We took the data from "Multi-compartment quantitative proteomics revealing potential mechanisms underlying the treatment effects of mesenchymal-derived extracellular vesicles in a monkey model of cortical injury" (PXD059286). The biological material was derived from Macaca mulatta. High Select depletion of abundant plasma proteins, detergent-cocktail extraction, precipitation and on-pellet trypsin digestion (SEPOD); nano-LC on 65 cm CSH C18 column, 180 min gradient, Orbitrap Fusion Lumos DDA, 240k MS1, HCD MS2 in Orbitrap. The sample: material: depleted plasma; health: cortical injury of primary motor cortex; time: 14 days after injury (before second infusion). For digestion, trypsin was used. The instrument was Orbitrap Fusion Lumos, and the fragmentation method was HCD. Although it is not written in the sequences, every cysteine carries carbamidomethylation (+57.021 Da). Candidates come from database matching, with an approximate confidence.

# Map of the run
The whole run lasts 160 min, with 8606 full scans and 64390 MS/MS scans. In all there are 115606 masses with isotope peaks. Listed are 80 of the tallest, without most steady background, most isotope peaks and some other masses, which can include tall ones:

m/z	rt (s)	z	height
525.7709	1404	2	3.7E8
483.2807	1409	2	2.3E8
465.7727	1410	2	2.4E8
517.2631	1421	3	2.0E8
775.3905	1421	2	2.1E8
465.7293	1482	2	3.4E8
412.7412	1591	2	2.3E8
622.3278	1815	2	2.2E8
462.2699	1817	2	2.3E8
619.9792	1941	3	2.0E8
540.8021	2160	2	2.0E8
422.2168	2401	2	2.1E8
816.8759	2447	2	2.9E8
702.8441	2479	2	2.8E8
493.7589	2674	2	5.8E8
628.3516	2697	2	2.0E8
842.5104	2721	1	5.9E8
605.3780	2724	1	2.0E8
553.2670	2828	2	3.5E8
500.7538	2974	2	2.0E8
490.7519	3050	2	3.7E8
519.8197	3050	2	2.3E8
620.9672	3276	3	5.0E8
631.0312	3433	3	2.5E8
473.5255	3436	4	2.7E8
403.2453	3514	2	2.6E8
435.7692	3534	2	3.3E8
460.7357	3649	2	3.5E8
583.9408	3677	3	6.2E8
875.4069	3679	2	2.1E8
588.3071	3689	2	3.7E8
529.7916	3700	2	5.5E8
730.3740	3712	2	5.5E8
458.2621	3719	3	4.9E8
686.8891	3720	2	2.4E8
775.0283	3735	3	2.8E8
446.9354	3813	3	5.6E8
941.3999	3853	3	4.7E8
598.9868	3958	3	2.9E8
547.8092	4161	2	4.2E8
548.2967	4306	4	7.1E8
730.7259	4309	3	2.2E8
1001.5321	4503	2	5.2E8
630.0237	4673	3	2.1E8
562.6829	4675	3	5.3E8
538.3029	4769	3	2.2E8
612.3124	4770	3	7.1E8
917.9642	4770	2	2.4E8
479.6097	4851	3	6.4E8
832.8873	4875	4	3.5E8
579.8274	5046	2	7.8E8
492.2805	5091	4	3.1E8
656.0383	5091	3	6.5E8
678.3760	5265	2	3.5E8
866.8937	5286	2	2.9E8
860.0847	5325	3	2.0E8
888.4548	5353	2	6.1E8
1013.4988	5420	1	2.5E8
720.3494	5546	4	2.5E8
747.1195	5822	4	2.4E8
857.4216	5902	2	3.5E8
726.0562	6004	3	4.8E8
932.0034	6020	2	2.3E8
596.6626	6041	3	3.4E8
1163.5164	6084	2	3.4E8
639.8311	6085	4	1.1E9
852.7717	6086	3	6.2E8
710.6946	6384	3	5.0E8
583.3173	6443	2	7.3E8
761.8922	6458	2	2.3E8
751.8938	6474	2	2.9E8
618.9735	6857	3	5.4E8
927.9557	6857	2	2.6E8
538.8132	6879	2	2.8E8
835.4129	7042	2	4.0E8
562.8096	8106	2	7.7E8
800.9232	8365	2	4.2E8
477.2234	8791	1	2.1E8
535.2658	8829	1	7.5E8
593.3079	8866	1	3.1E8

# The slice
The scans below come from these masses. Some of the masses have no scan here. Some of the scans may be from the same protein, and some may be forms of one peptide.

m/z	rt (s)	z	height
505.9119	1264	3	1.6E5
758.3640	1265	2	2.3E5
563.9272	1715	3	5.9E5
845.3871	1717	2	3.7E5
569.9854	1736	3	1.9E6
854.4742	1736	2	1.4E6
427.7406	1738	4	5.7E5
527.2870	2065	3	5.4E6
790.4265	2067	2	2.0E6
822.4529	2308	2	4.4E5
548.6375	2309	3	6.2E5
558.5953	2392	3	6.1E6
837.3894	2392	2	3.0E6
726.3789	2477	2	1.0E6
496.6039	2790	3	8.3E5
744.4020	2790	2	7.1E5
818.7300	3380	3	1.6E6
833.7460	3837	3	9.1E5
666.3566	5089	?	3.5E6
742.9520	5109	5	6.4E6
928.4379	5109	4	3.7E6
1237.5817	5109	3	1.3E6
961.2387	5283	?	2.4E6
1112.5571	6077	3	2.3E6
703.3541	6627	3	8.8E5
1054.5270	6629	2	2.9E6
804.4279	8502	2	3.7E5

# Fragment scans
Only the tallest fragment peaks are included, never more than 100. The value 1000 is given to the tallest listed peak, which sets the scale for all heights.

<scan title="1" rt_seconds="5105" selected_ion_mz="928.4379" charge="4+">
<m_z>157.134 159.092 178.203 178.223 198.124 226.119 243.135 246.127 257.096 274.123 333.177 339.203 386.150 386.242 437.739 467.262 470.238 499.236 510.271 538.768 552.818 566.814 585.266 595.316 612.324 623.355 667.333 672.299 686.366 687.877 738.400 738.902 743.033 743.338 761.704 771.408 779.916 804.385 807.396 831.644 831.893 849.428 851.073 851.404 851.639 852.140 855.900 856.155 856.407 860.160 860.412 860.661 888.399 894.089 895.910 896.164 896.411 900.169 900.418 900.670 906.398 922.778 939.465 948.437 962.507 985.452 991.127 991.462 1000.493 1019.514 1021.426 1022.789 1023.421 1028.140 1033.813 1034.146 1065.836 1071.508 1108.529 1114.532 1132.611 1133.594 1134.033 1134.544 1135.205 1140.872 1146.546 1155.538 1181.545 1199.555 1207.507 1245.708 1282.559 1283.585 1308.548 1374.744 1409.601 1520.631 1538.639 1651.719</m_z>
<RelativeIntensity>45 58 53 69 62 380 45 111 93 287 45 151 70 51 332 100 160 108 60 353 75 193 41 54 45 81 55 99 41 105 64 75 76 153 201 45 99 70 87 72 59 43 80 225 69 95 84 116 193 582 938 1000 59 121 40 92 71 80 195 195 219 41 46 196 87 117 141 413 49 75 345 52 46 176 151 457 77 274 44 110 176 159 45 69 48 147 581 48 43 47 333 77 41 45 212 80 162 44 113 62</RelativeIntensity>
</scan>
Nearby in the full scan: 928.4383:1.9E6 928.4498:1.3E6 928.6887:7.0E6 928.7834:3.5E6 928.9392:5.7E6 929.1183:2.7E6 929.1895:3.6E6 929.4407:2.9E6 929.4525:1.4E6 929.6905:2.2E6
Best hit: ICPQLQQYEMHGPEGLRVGYYDSDVMGRGQAR
Assignment confidence: 0.90
Interpreted peaks: y8²⁺ at 437.739, y10²⁺ at 538.768, y18²⁺ at 1000.493, y18³⁺ at 667.333, y21³⁺ at 761.704, y22³⁺ at 807.396, y23³⁺ at 851.073, y24³⁺ at 894.089, y25³⁺ at 948.437, y26³⁺ at 991.127, y27³⁺ at 1033.813, y28³⁺ at 1071.508, y30³⁺ at 1146.546, y30⁴⁺ at 860.160, y31⁴⁺ at 900.169, b2 at 274.123, b4 at 499.236, b5 at 612.324, b12²⁺ at 743.338, b7-NH3 at 851.404, a2 at 246.127, int PQL at 339.203, int CPQ at 386.150, int PQLQ at 467.262, y30⁴⁺ isotope at 860.412, y30⁴⁺ 2nd isotope at 860.661, y31⁴⁺ isotope at 900.418, y31⁴⁺ 2nd isotope at 900.670, y26³⁺ isotope at 991.462, y27³⁺ isotope at 1034.146

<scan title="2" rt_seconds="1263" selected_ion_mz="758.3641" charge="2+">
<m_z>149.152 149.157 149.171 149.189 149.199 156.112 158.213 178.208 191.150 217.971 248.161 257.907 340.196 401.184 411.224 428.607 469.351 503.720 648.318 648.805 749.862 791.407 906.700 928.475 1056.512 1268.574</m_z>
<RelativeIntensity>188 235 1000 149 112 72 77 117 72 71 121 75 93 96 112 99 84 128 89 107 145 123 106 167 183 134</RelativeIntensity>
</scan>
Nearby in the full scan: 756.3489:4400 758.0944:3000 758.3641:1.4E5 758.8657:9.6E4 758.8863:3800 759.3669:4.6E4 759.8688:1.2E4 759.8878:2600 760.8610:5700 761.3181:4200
Best hit: TTQEGAHGSHVYTK
Assignment confidence: 0.90
Interpreted peaks: y2 at 248.161, y3 at 411.224, y7 at 791.407, y8 at 928.475, y10 at 1056.512, b10²⁺ at 503.720, b12 at 1268.574, y12-H2O²⁺ at 648.318, y12-NH3²⁺ at 648.805, p-NH3²⁺ at 749.862

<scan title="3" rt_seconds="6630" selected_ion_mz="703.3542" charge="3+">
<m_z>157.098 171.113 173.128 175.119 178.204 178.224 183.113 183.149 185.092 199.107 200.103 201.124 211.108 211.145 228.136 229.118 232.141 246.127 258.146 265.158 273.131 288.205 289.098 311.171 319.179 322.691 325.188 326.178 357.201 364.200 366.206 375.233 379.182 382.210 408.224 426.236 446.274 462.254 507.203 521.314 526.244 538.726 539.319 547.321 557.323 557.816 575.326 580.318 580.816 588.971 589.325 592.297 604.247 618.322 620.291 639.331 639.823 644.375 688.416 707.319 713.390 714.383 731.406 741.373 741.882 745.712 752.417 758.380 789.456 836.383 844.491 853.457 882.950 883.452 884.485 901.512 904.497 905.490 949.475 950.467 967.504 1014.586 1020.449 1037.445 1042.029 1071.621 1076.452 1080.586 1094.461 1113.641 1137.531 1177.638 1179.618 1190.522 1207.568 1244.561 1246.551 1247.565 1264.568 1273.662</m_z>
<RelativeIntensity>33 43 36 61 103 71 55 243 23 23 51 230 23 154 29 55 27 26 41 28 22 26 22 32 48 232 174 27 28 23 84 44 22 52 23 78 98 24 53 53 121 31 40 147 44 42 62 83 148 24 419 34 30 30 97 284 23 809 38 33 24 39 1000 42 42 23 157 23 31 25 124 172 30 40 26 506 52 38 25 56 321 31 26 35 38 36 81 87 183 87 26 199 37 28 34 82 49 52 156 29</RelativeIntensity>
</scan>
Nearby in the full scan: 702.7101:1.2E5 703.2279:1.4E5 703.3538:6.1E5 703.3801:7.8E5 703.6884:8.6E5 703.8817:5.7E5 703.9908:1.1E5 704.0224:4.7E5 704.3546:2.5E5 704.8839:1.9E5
Best hit: AGAFCLSQDSGLGISPTASLR
Assignment confidence: 0.99
Interpreted peaks: y1 at 175.119, y2 at 288.205, y3 at 375.233, y4 at 446.274, y5 at 547.321, y6 at 644.375, y6²⁺ at 322.691, y7 at 731.406, y7²⁺ at 366.206, y8 at 844.491, y9 at 901.512, y10 at 1014.586, y11 at 1071.621, b3 at 200.103, b5 at 507.203, b6 at 620.291, b7 at 707.319, b10 at 1037.445, b11 at 1094.461, b13 at 1264.568, y5-H2O²⁺ at 265.158, y7-H2O at 713.390, y7-NH3 at 714.383, y7-H2O²⁺ at 357.201, y9-NH3 at 884.485, b11-H2O at 1076.452, b12-NH3 at 1190.522, b13-H2O at 1246.551, int SP-CO at 157.098, int GL at 171.113, int LS-CO at 173.128, int LS-H2O at 183.113, int SP at 185.092, int PT at 199.107, int LS at 201.124, int GLG at 228.136, int SGL at 258.146, b13-H2O isotope at 1247.565

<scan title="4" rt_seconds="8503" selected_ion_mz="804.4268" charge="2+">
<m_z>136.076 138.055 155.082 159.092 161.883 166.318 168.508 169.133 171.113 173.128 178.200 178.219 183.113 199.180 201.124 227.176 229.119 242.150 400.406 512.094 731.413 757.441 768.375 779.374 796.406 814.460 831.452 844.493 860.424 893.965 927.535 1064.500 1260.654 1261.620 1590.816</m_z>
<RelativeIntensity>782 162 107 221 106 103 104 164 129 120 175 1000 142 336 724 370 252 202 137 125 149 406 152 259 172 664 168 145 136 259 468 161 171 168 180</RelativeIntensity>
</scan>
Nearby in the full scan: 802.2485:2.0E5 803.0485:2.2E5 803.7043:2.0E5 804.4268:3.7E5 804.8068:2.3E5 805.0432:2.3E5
Best hit: unassigned

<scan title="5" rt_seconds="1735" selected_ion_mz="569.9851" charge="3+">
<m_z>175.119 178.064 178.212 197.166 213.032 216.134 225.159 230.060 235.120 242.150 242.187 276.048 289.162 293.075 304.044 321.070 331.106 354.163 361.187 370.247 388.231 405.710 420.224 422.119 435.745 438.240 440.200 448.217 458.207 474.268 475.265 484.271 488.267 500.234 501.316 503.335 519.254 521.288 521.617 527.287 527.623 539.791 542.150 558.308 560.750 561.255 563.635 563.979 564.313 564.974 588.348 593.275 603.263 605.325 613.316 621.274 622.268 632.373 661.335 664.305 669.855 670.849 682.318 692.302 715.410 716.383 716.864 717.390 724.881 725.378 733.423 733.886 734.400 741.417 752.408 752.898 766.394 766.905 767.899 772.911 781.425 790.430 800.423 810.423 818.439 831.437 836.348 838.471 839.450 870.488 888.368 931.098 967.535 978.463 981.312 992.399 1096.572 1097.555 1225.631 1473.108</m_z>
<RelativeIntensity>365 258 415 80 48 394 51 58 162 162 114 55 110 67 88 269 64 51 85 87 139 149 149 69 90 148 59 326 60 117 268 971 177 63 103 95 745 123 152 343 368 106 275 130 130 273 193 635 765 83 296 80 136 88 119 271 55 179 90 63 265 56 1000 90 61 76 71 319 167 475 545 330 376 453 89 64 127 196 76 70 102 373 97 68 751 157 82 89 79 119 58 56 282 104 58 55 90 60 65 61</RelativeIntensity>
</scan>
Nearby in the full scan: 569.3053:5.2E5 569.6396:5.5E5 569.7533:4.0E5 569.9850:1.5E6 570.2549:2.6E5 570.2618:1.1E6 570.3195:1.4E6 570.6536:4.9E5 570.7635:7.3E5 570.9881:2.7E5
Best hit: KLQLEEPHTETVRK
Assignment confidence: 0.99
Interpreted peaks: y4 at 503.335, y5 at 632.373, y6 at 733.423, y7 at 870.488, y7²⁺ at 435.745, y8 at 967.535, y8²⁺ at 484.271, y9 at 1096.572, y10 at 1225.631, y10²⁺ at 613.316, y11²⁺ at 669.855, y12²⁺ at 733.886, y13²⁺ at 790.430, y13³⁺ at 527.287, b2 at 242.187, b3 at 370.247, b6 at 741.417, b7 at 838.471, b8²⁺ at 488.267, b13²⁺ at 781.425, y6-H2O at 715.410, y8-H2O²⁺ at 475.265, y9-H2O²⁺ at 539.791, y12-H2O²⁺ at 724.881, y12-NH3²⁺ at 725.378, b2-NH3 at 225.159, b13-NH3²⁺ at 772.911, p-H2O³⁺ at 563.979, p-NH3³⁺ at 564.313, int QLEE at 500.234, y13³⁺ isotope at 527.623
Probable co-eluting peptide: CCTESLVNR, charge 2, m/z 569.75; its peaks: y1 at 175.119, y2 at 289.162, b2 at 321.070, y3 at 388.231, b3 at 422.119, y4 at 501.316, y5 at 588.348, y6 at 717.390, y7 at 818.439

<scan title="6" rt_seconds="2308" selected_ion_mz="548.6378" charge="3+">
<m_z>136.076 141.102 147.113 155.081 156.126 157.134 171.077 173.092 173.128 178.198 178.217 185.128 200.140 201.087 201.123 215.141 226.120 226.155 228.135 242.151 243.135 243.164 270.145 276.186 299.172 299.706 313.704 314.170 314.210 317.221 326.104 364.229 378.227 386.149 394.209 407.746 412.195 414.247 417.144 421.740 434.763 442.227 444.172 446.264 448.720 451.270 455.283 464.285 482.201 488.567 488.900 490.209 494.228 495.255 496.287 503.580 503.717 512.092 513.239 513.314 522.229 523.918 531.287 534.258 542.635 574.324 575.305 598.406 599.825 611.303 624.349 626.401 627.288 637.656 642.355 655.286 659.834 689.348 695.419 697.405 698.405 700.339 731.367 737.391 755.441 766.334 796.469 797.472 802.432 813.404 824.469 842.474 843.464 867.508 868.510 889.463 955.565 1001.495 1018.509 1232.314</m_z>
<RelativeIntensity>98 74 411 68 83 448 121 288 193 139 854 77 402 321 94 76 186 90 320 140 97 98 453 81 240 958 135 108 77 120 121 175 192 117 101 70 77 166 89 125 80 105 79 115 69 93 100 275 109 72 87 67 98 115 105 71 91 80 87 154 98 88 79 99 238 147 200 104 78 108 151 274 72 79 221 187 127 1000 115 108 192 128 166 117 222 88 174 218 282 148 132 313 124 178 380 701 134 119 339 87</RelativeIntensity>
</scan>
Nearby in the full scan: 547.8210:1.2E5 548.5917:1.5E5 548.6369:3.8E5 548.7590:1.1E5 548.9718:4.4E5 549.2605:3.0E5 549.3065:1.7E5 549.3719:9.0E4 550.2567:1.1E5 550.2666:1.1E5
Best hit: RKEVLESLNEEAVK
Assignment confidence: 0.99
Interpreted peaks: y1 at 147.113, y3 at 317.221, y4 at 446.264, y5 at 575.305, y6 at 689.348, y7 at 802.432, y8 at 889.463, y9 at 1018.509, b3 at 414.247, b4 at 513.314, b5 at 626.401, b5²⁺ at 313.704, b6 at 755.441, b6²⁺ at 378.227, b7 at 842.474, b7²⁺ at 421.740, b8 at 955.565, b10²⁺ at 599.825, y9-NH3 at 1001.495, b4-NH3 at 496.287, b7-H2O at 824.469, a5 at 598.406, p-H2O³⁺ at 542.635, int NEEA at 444.172

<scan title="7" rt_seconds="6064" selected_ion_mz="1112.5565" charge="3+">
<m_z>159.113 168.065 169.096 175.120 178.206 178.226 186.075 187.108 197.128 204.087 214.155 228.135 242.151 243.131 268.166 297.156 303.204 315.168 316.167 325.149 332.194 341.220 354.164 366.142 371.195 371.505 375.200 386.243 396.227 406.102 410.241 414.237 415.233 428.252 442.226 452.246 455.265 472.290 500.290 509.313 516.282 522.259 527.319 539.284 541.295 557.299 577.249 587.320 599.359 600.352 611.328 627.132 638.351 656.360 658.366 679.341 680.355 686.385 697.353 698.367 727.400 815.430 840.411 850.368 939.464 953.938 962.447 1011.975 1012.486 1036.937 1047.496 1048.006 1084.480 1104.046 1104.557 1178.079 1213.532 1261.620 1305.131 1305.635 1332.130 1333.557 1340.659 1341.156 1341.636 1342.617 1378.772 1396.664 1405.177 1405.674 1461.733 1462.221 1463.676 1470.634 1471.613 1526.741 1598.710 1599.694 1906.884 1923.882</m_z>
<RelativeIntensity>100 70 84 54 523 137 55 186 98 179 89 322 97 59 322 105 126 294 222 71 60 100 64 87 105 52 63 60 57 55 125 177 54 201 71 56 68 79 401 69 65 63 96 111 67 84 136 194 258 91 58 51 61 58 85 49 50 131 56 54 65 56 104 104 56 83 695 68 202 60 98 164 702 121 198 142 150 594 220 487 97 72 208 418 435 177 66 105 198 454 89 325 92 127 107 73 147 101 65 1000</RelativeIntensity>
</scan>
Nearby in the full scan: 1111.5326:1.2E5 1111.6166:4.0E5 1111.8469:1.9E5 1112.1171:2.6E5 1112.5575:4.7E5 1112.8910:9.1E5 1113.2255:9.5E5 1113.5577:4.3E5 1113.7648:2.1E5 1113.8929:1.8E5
Best hit: VSVQLEASPAFLAVPVEKEQEPHCICANGR
Assignment confidence: 0.99
Interpreted peaks: y1 at 175.120, y5 at 577.249, y7 at 850.368, y9 at 1084.480, y10 at 1213.532, y12 at 1470.634, y13 at 1598.710, y16 at 1923.882, y16²⁺ at 962.447, y17²⁺ at 1011.975, y18²⁺ at 1047.496, y19²⁺ at 1104.046, y22²⁺ at 1261.620, y23²⁺ at 1305.131, y24²⁺ at 1340.659, y25²⁺ at 1405.177, y26²⁺ at 1461.733, b2 at 187.108, b4 at 414.237, b5 at 527.319, b6 at 656.360, b7 at 727.400, y16-NH3 at 1906.884, y16-NH3²⁺ at 953.938, y24-NH3²⁺ at 1332.130, y25-NH3²⁺ at 1396.664, b2-H2O at 169.096, b3-H2O at 268.166, b4-H2O at 396.227, b5-H2O at 509.313, b6-H2O at 638.351, a2 at 159.113, a4 at 386.243, int VP at 197.128, int QL-CO at 214.155, int VQ at 228.135, int QL at 242.151, int SVQ-H2O at 297.156, int SVQ at 315.168, int PAF at 316.167, int VQL at 341.220, int QLE at 371.195, int SVQL at 428.252, int PAFLA at 500.290, int PAFLAV at 599.359, y18²⁺ isotope at 1048.006, y19²⁺ isotope at 1104.557, y23²⁺ isotope at 1305.635, y24²⁺ isotope at 1341.156, y25²⁺ isotope at 1405.674

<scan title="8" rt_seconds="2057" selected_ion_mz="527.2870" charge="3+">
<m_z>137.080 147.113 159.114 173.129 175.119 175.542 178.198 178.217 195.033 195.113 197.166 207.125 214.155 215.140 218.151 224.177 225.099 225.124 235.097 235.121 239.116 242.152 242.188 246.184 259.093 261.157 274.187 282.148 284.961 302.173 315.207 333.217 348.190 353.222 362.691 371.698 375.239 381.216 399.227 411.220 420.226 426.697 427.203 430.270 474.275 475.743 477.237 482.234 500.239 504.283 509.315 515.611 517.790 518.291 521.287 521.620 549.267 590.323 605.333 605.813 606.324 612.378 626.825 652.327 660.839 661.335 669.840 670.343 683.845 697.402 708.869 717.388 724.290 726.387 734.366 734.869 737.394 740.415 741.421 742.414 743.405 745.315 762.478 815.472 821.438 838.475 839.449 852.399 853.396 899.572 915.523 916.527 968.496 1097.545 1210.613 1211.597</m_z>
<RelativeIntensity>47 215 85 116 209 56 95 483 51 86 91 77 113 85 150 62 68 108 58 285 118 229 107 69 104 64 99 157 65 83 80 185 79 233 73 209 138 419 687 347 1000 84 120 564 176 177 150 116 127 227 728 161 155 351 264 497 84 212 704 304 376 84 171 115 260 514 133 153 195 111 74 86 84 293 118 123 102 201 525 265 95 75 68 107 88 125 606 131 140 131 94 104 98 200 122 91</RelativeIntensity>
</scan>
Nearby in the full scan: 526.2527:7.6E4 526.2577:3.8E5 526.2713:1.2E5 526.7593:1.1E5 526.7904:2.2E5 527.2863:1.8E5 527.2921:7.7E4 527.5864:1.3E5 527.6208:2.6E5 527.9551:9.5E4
Relative to scan 5, this peptide measures about 128.09 Da lighter. Shared peaks include scan 5's b2, b6 and b7. Moved by the same mass, divided by the ion's charge: that scan's y4 to 375.239 (y3 here), y5 to 504.283 (y4 here), y6 to 605.333 (y5 here), y7²⁺ to 371.698 (y6²⁺ here), y8 to 839.449 (y7 here).
Best hit: KLQLEEPHTETVR
Assignment confidence: 0.99
Interpreted peaks: y1 at 175.119, y2 at 274.187, y3 at 375.239, y4 at 504.283, y5 at 605.333, y6²⁺ at 371.698, y7 at 839.449, y7²⁺ at 420.226, y8 at 968.496, y9 at 1097.545, y9²⁺ at 549.267, y10 at 1210.613, y10²⁺ at 605.813, y11²⁺ at 669.840, y12²⁺ at 726.387, b2 at 242.188, b5 at 612.378, b6 at 741.421, b7 at 838.475, y6-H2O²⁺ at 362.691, y8-H2O²⁺ at 475.743, y11-H2O²⁺ at 660.839, y11-NH3²⁺ at 661.335, y12-H2O²⁺ at 717.388, b2-H2O at 224.177, b3-NH3 at 353.222, b7-NH3 at 821.438, b7-NH3²⁺ at 411.220, p-H2O³⁺ at 521.287, p-NH3³⁺ at 521.620, int PH-CO at 207.125, int LQ-CO at 214.155, int PH at 235.121, int HT at 239.116, int LQ at 242.152, int EE at 259.093, int QLEE at 500.239, y11²⁺ isotope at 670.343

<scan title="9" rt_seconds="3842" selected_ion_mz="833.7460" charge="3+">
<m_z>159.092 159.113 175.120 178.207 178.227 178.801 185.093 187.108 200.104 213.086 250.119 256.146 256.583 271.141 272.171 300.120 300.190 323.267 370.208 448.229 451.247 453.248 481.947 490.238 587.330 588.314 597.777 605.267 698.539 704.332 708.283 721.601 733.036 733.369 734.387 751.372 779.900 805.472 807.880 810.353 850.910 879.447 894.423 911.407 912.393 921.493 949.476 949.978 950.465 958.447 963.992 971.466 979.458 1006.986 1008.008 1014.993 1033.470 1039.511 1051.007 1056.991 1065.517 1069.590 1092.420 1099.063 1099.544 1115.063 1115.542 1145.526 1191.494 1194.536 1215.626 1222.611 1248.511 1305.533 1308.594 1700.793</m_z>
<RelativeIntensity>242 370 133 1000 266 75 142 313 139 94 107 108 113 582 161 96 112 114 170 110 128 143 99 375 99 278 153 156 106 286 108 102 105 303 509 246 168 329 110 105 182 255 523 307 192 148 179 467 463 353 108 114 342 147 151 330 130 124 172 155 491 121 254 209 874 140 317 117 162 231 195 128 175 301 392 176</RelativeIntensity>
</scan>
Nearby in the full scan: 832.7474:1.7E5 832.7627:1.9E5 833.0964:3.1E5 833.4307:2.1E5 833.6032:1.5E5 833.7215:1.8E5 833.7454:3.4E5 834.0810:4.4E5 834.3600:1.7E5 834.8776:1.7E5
Best hit: AAQVTIQSSGTFSNKFQVDNSNR
Assignment confidence: 0.99
Interpreted peaks: y1 at 175.120, y4 at 490.238, y5 at 605.267, y6 at 704.332, y8 at 979.458, y15 at 1700.793, y15²⁺ at 850.910, y16²⁺ at 894.423, y17²⁺ at 958.447, y18²⁺ at 1014.993, y19²⁺ at 1065.517, y20²⁺ at 1115.063, b3 at 271.141, b4 at 370.208, y19-NH3²⁺ at 1056.991, b5-H2O at 453.248

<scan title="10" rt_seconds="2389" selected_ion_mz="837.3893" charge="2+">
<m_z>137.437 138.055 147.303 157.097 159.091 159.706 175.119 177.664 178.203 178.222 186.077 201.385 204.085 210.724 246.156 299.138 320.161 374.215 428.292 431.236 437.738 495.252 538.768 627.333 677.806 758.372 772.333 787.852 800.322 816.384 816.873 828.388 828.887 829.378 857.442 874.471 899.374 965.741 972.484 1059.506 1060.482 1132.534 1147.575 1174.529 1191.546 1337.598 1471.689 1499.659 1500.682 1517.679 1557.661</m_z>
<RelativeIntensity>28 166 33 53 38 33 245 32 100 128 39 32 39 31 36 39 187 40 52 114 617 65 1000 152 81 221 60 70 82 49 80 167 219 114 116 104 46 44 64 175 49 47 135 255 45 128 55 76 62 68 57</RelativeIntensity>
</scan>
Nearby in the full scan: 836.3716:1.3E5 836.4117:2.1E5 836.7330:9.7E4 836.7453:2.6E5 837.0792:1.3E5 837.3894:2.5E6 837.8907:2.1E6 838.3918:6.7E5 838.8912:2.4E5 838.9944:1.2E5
Best hit: VGYYDSDVMGRGQAR
Assignment confidence: 0.99
Interpreted peaks: y1 at 175.119, y2 at 246.156, y3 at 374.215, y4 at 431.236, y8 at 874.471, y8²⁺ at 437.738, y9²⁺ at 495.252, y10²⁺ at 538.768, y11 at 1191.546, y12²⁺ at 677.806, y13 at 1517.679, y14²⁺ at 787.852, b2 at 157.097, b3 at 320.161, b8 at 899.374, b14 at 1499.659, y6-NH3 at 627.333, y7-NH3 at 758.372, y8-NH3 at 857.442, y10-NH3 at 1059.506, y11-NH3 at 1174.529, y12-NH3 at 1337.598, y14-NH3 at 1557.661, p-H2O²⁺ at 828.388, p-H2O²⁺ isotope at 828.887

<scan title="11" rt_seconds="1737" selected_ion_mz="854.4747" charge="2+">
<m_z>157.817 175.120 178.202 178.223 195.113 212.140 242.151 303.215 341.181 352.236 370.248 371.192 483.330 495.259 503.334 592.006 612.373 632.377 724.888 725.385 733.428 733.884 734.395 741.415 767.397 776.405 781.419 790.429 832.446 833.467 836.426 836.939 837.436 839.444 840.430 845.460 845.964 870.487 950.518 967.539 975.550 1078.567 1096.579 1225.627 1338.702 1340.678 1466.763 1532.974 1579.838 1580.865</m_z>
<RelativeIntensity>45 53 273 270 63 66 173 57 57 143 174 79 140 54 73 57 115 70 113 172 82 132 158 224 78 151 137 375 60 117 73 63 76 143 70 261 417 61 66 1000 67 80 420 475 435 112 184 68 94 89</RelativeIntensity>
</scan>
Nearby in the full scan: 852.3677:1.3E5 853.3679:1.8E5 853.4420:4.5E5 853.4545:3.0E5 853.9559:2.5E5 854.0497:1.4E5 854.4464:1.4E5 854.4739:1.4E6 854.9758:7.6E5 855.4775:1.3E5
Same neutral mass as scan 5, at another charge and at about the same time. Recurring here: scan 5's y5, y6, y7, y8, y9, y10, y12²⁺ and y13²⁺.
Best hit: KLQLEEPHTETVRK
Assignment confidence: 0.99
Interpreted peaks: y2 at 303.215, y4 at 503.334, y5 at 632.377, y6 at 733.428, y7 at 870.487, y8 at 967.539, y9 at 1096.579, y10 at 1225.627, y11 at 1338.702, y12 at 1466.763, y12²⁺ at 733.884, y13 at 1579.838, y13²⁺ at 790.429, b3 at 370.248, b4 at 483.330, b5 at 612.373, b6 at 741.415, b13²⁺ at 781.419, y8-NH3 at 950.518, y9-H2O at 1078.567, y12-H2O²⁺ at 724.888, b3-H2O at 352.236, p-H2O²⁺ at 845.460, p-NH3²⁺ at 845.964, int LQ at 242.151, int QLE at 371.192, y12-H2O²⁺ isotope at 725.385

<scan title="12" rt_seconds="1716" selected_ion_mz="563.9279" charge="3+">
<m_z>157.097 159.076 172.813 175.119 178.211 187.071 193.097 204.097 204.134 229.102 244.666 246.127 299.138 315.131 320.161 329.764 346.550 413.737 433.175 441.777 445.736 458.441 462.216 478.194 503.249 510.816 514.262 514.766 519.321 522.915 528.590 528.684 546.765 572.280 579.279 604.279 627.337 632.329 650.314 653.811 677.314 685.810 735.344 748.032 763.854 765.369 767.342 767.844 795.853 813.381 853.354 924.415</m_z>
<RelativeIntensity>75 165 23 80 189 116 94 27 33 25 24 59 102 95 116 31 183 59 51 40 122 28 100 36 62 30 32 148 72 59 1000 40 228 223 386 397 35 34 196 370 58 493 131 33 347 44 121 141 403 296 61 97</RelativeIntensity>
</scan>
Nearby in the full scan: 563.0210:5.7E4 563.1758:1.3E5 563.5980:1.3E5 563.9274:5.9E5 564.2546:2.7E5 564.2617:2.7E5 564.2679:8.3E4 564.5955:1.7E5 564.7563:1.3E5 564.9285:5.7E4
Against scan 10, this peptide measures about 16.00 Da heavier. The peaks in common include scan 10's b2, b3 and y1. Moved by the same mass, divided by the ion's charge: that scan's y8²⁺ to 445.736, y9²⁺ to 503.249, y10²⁺ to 546.765, y12²⁺ to 685.810, y14²⁺ to 795.853.
Best hit: VGYYDSDVM(ox)GRGQAR
Assignment confidence: 0.99
Interpreted peaks: y1 at 175.119, y8²⁺ at 445.736, y9²⁺ at 503.249, y10²⁺ at 546.765, y11²⁺ at 604.279, y12²⁺ at 685.810, y13²⁺ at 767.342, y14²⁺ at 795.853, b2 at 157.097, b3 at 320.161, y6-NH3 at 627.337, y8-CH4SO²⁺ at 413.737, y10-CH4SO²⁺ at 514.766, y11-CH4SO²⁺ at 572.280, y12-CH4SO²⁺ at 653.811, y13-CH4SO²⁺ at 735.344, y14-CH4SO²⁺ at 763.854, y13²⁺ isotope at 767.844
Probable co-eluting peptide: DAQYAPGYDK, charge 2, m/z 564.25; its peaks: b2 at 187.071, b3 at 315.131, b4 at 478.194, y5 at 579.279, y6 at 650.314, y7 at 813.381

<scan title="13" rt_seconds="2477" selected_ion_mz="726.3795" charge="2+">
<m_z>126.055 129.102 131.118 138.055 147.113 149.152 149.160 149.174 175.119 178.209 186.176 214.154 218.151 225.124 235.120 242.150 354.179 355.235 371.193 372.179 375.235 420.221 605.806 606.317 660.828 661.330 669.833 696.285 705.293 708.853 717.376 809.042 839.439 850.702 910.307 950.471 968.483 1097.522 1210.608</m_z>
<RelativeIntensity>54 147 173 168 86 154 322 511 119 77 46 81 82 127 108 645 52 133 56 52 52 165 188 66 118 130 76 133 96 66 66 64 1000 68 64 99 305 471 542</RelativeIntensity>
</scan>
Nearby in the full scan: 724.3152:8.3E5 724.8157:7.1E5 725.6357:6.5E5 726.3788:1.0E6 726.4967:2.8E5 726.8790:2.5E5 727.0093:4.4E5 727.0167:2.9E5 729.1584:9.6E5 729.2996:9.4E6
Compared with scan 8, this peptide measures about 128.09 Da lighter. The peaks in common include scan 8's y3, y7, y7²⁺, y8, y9, y10, y10²⁺ and y11²⁺.
Best hit: LQLEEPHTETVR
Assignment confidence: 0.99
Interpreted peaks: y1 at 175.119, y3 at 375.235, y7 at 839.439, y7²⁺ at 420.221, y8 at 968.483, y9 at 1097.522, y10 at 1210.608, y10²⁺ at 605.806, y11²⁺ at 669.833, b2 at 242.150, b3 at 355.235, y8-H2O at 950.471, y11-H2O²⁺ at 660.828, y11-NH3²⁺ at 661.330, b2-NH3 at 225.124, a2 at 214.154, p-H2O²⁺ at 717.376, int PH at 235.120, int QLE at 371.193, int LEE at 372.179

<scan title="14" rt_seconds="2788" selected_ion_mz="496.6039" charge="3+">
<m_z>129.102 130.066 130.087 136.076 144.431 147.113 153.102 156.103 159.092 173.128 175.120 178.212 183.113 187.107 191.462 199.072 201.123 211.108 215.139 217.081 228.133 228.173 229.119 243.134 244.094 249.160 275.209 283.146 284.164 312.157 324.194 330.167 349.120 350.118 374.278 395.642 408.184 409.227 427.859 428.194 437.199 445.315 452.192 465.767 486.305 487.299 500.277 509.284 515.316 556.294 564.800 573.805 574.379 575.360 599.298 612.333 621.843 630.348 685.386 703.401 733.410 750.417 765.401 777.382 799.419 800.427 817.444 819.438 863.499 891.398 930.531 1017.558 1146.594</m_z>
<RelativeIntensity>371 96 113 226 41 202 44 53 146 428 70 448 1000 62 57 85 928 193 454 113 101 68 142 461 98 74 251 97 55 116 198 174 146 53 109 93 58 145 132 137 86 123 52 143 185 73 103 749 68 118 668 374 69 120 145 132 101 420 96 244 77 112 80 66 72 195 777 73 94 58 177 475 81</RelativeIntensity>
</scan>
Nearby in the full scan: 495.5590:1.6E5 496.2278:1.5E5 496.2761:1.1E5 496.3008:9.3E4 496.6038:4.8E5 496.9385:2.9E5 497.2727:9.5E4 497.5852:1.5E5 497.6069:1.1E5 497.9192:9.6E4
Best hit: EVLESLNEEAVKK
Assignment confidence: 0.99
Interpreted peaks: y1 at 147.113, y2 at 275.209, y3 at 374.278, y4 at 445.315, y6 at 703.401, y7 at 817.444, y7²⁺ at 409.227, y8 at 930.531, y8²⁺ at 465.767, y9 at 1017.558, y9²⁺ at 509.284, y10 at 1146.594, y10²⁺ at 573.805, y11²⁺ at 630.348, b2 at 229.119, y1-H2O at 129.102, y1-NH3 at 130.087, y6-H2O at 685.386, y9-H2O²⁺ at 500.277, y10-H2O²⁺ at 564.800, b2-H2O at 211.108, b3-H2O at 324.194, a2 at 201.123, int ES-H2O at 199.072, int LE-CO at 215.139, int ES at 217.081, int LN at 228.133, int VK at 228.173, int LE at 243.134, int NE at 244.094, int LES-H2O at 312.157, int LES at 330.167

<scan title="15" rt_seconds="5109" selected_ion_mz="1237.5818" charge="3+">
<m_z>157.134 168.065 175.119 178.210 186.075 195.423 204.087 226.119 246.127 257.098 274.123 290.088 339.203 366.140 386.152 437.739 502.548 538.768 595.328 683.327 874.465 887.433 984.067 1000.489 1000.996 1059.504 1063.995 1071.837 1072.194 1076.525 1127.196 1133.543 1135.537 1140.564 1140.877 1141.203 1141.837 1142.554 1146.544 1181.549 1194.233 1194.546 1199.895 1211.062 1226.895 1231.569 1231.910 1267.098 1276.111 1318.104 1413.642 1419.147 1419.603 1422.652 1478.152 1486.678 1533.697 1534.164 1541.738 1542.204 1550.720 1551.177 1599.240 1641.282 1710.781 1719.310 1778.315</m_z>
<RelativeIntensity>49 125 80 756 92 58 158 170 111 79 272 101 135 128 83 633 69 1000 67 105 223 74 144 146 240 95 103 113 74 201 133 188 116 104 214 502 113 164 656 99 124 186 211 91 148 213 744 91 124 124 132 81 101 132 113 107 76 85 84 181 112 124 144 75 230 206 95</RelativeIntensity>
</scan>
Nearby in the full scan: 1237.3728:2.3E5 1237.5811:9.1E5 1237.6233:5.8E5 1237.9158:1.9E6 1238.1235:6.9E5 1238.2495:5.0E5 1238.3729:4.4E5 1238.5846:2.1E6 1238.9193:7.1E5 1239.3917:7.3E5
Same neutral mass as scan 1, in a different charge state and at about the same time. The peaks in common include scan 1's b2, y8²⁺, y10²⁺, y18²⁺ and y30³⁺.
Best hit: ICPQLQQYEMHGPEGLRVGYYDSDVMGRGQAR
Assignment confidence: 0.60
Interpreted peaks: y1 at 175.119, y8 at 874.465, y8²⁺ at 437.739, y10 at 1076.525, y10²⁺ at 538.768, y18²⁺ at 1000.489, y23²⁺ at 1276.111, y30²⁺ at 1719.310, y30³⁺ at 1146.544, y31³⁺ at 1199.895, b2 at 274.123, b22²⁺ at 1318.104, b24²⁺ at 1419.147, b26²⁺ at 1534.164, y10-NH3 at 1059.504, y21-NH3²⁺ at 1133.543, y23-H2O²⁺ at 1267.098, y25-NH3²⁺ at 1413.642, y30-NH3²⁺ at 1710.781, a2 at 246.127, p-H2O³⁺ at 1231.569, p-NH3³⁺ at 1231.910, int PQ at 226.119, int PQL at 339.203, int CPQ at 386.152, y18²⁺ isotope at 1000.996

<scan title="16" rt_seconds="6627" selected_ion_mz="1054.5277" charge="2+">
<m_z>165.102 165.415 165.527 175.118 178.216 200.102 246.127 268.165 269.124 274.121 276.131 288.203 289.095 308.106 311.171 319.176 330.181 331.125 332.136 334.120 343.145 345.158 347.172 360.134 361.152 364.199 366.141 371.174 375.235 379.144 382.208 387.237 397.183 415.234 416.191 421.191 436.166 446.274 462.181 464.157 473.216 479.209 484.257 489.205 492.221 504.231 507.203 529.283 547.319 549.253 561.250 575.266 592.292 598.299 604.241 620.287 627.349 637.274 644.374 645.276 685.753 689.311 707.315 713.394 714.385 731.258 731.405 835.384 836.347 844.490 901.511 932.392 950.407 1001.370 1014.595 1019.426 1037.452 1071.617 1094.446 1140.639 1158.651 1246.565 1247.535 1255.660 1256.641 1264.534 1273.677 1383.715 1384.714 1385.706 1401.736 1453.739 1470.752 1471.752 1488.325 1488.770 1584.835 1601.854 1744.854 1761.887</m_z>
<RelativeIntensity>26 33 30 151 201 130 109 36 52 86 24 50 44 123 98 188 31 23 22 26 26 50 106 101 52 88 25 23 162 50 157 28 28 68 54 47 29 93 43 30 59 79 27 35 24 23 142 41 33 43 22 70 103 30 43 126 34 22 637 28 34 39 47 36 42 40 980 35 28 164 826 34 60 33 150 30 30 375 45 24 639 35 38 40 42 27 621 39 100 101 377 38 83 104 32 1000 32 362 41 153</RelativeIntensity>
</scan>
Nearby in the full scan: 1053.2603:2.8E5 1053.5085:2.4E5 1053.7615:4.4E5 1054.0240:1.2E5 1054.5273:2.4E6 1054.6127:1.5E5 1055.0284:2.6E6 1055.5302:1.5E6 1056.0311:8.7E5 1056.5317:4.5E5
The same neutral mass as scan 3, in a different charge state and at about the same time. Shared peaks include scan 3's y4, y5, y6, y7, y8, y9, y10 and y11.
Best hit: AGAFCLSQDSGLGISPTASLR
Assignment confidence: 0.99
Interpreted peaks: y1 at 175.118, y2 at 288.203, y3 at 375.235, y4 at 446.274, y5 at 547.319, y6 at 644.374, y7 at 731.405, y8 at 844.490, y9 at 901.511, y10 at 1014.595, y11 at 1071.617, y12 at 1158.651, y13 at 1273.677, y14 at 1401.736, y15 at 1488.770, y16 at 1601.854, y17 at 1761.887, b3 at 200.102, b4 at 347.172, b5 at 507.203, b6 at 620.287, b7 at 707.315, b8 at 835.384, b9 at 950.407, y6-NH3 at 627.349, y7-H2O at 713.394, y7-NH3 at 714.385, y12-H2O at 1140.639, y13-H2O at 1255.660, y13-NH3 at 1256.641, y14-H2O at 1383.715, y14-NH3 at 1384.714, y15-H2O at 1470.752, y15-NH3 at 1471.752, y16-NH3 at 1584.835, y17-NH3 at 1744.854, b7-H2O at 689.311, b9-H2O at 932.392, b10-H2O at 1019.426, b13-H2O at 1246.565, b13-NH3 at 1247.535, a4 at 319.176, a5 at 479.209, a6 at 592.292, int CL-CO at 246.127, int CL at 274.121, int FC at 308.106, int SQD at 331.125, int CLS-H2O at 343.145, int CLS at 361.152, int AFC at 379.144, int FCL at 421.191, int GAFC at 436.166, y14-NH3 isotope at 1385.706

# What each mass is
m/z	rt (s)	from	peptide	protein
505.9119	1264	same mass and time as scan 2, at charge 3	TTQEGAHGSHVYTK	A2M
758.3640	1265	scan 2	TTQEGAHGSHVYTK	A2M
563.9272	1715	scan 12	VGYYDSDVM(ox)GRGQAR	A2M
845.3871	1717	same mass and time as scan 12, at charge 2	VGYYDSDVM(ox)GRGQAR	A2M
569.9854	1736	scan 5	KLQLEEPHTETVRK	A2M
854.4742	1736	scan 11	KLQLEEPHTETVRK	A2M
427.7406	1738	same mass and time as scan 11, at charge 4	KLQLEEPHTETVRK	A2M
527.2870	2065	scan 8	KLQLEEPHTETVR	A2M
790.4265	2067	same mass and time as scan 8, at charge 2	KLQLEEPHTETVR	A2M
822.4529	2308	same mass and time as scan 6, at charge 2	RKEVLESLNEEAVK	A2M
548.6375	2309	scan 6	RKEVLESLNEEAVK	A2M
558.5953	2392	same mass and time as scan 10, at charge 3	VGYYDSDVMGRGQAR	A2M
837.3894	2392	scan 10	VGYYDSDVMGRGQAR	A2M
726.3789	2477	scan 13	LQLEEPHTETVR	A2M
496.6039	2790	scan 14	EVLESLNEEAVKK	A2M
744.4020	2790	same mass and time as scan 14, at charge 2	EVLESLNEEAVKK	A2M
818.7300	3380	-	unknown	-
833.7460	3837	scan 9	AAQVTIQSSGTFSNKFQVDNSNR	A2M
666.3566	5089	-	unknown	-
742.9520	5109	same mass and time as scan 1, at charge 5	ICPQLQQYEMHGPEGLRVGYYDSDVMGRGQAR	A2M
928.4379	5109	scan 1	ICPQLQQYEMHGPEGLRVGYYDSDVMGRGQAR	A2M
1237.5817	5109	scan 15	ICPQLQQYEMHGPEGLRVGYYDSDVMGRGQAR (uncertain)	A2M, if the peptide is right
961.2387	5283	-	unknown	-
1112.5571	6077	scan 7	VSVQLEASPAFLAVPVEKEQEPHCICANGR	A2M
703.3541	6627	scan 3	AGAFCLSQDSGLGISPTASLR	A2M
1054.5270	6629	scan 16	AGAFCLSQDSGLGISPTASLR	A2M
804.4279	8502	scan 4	unknown	-

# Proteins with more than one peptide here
- Scans 1, 2, 3, 5, 6, 7, 8, 9, 10, 11, 12, 13, 14 and 16: 11 peptides of Alpha-2-macroglobulin (A2M, I0FKF5). These scans cover residues 688-733, 767-787, 824-853, 1134-1147, 1163-1177 and 1275-1297 of its 1474 residues. Scan 15 may belong here too.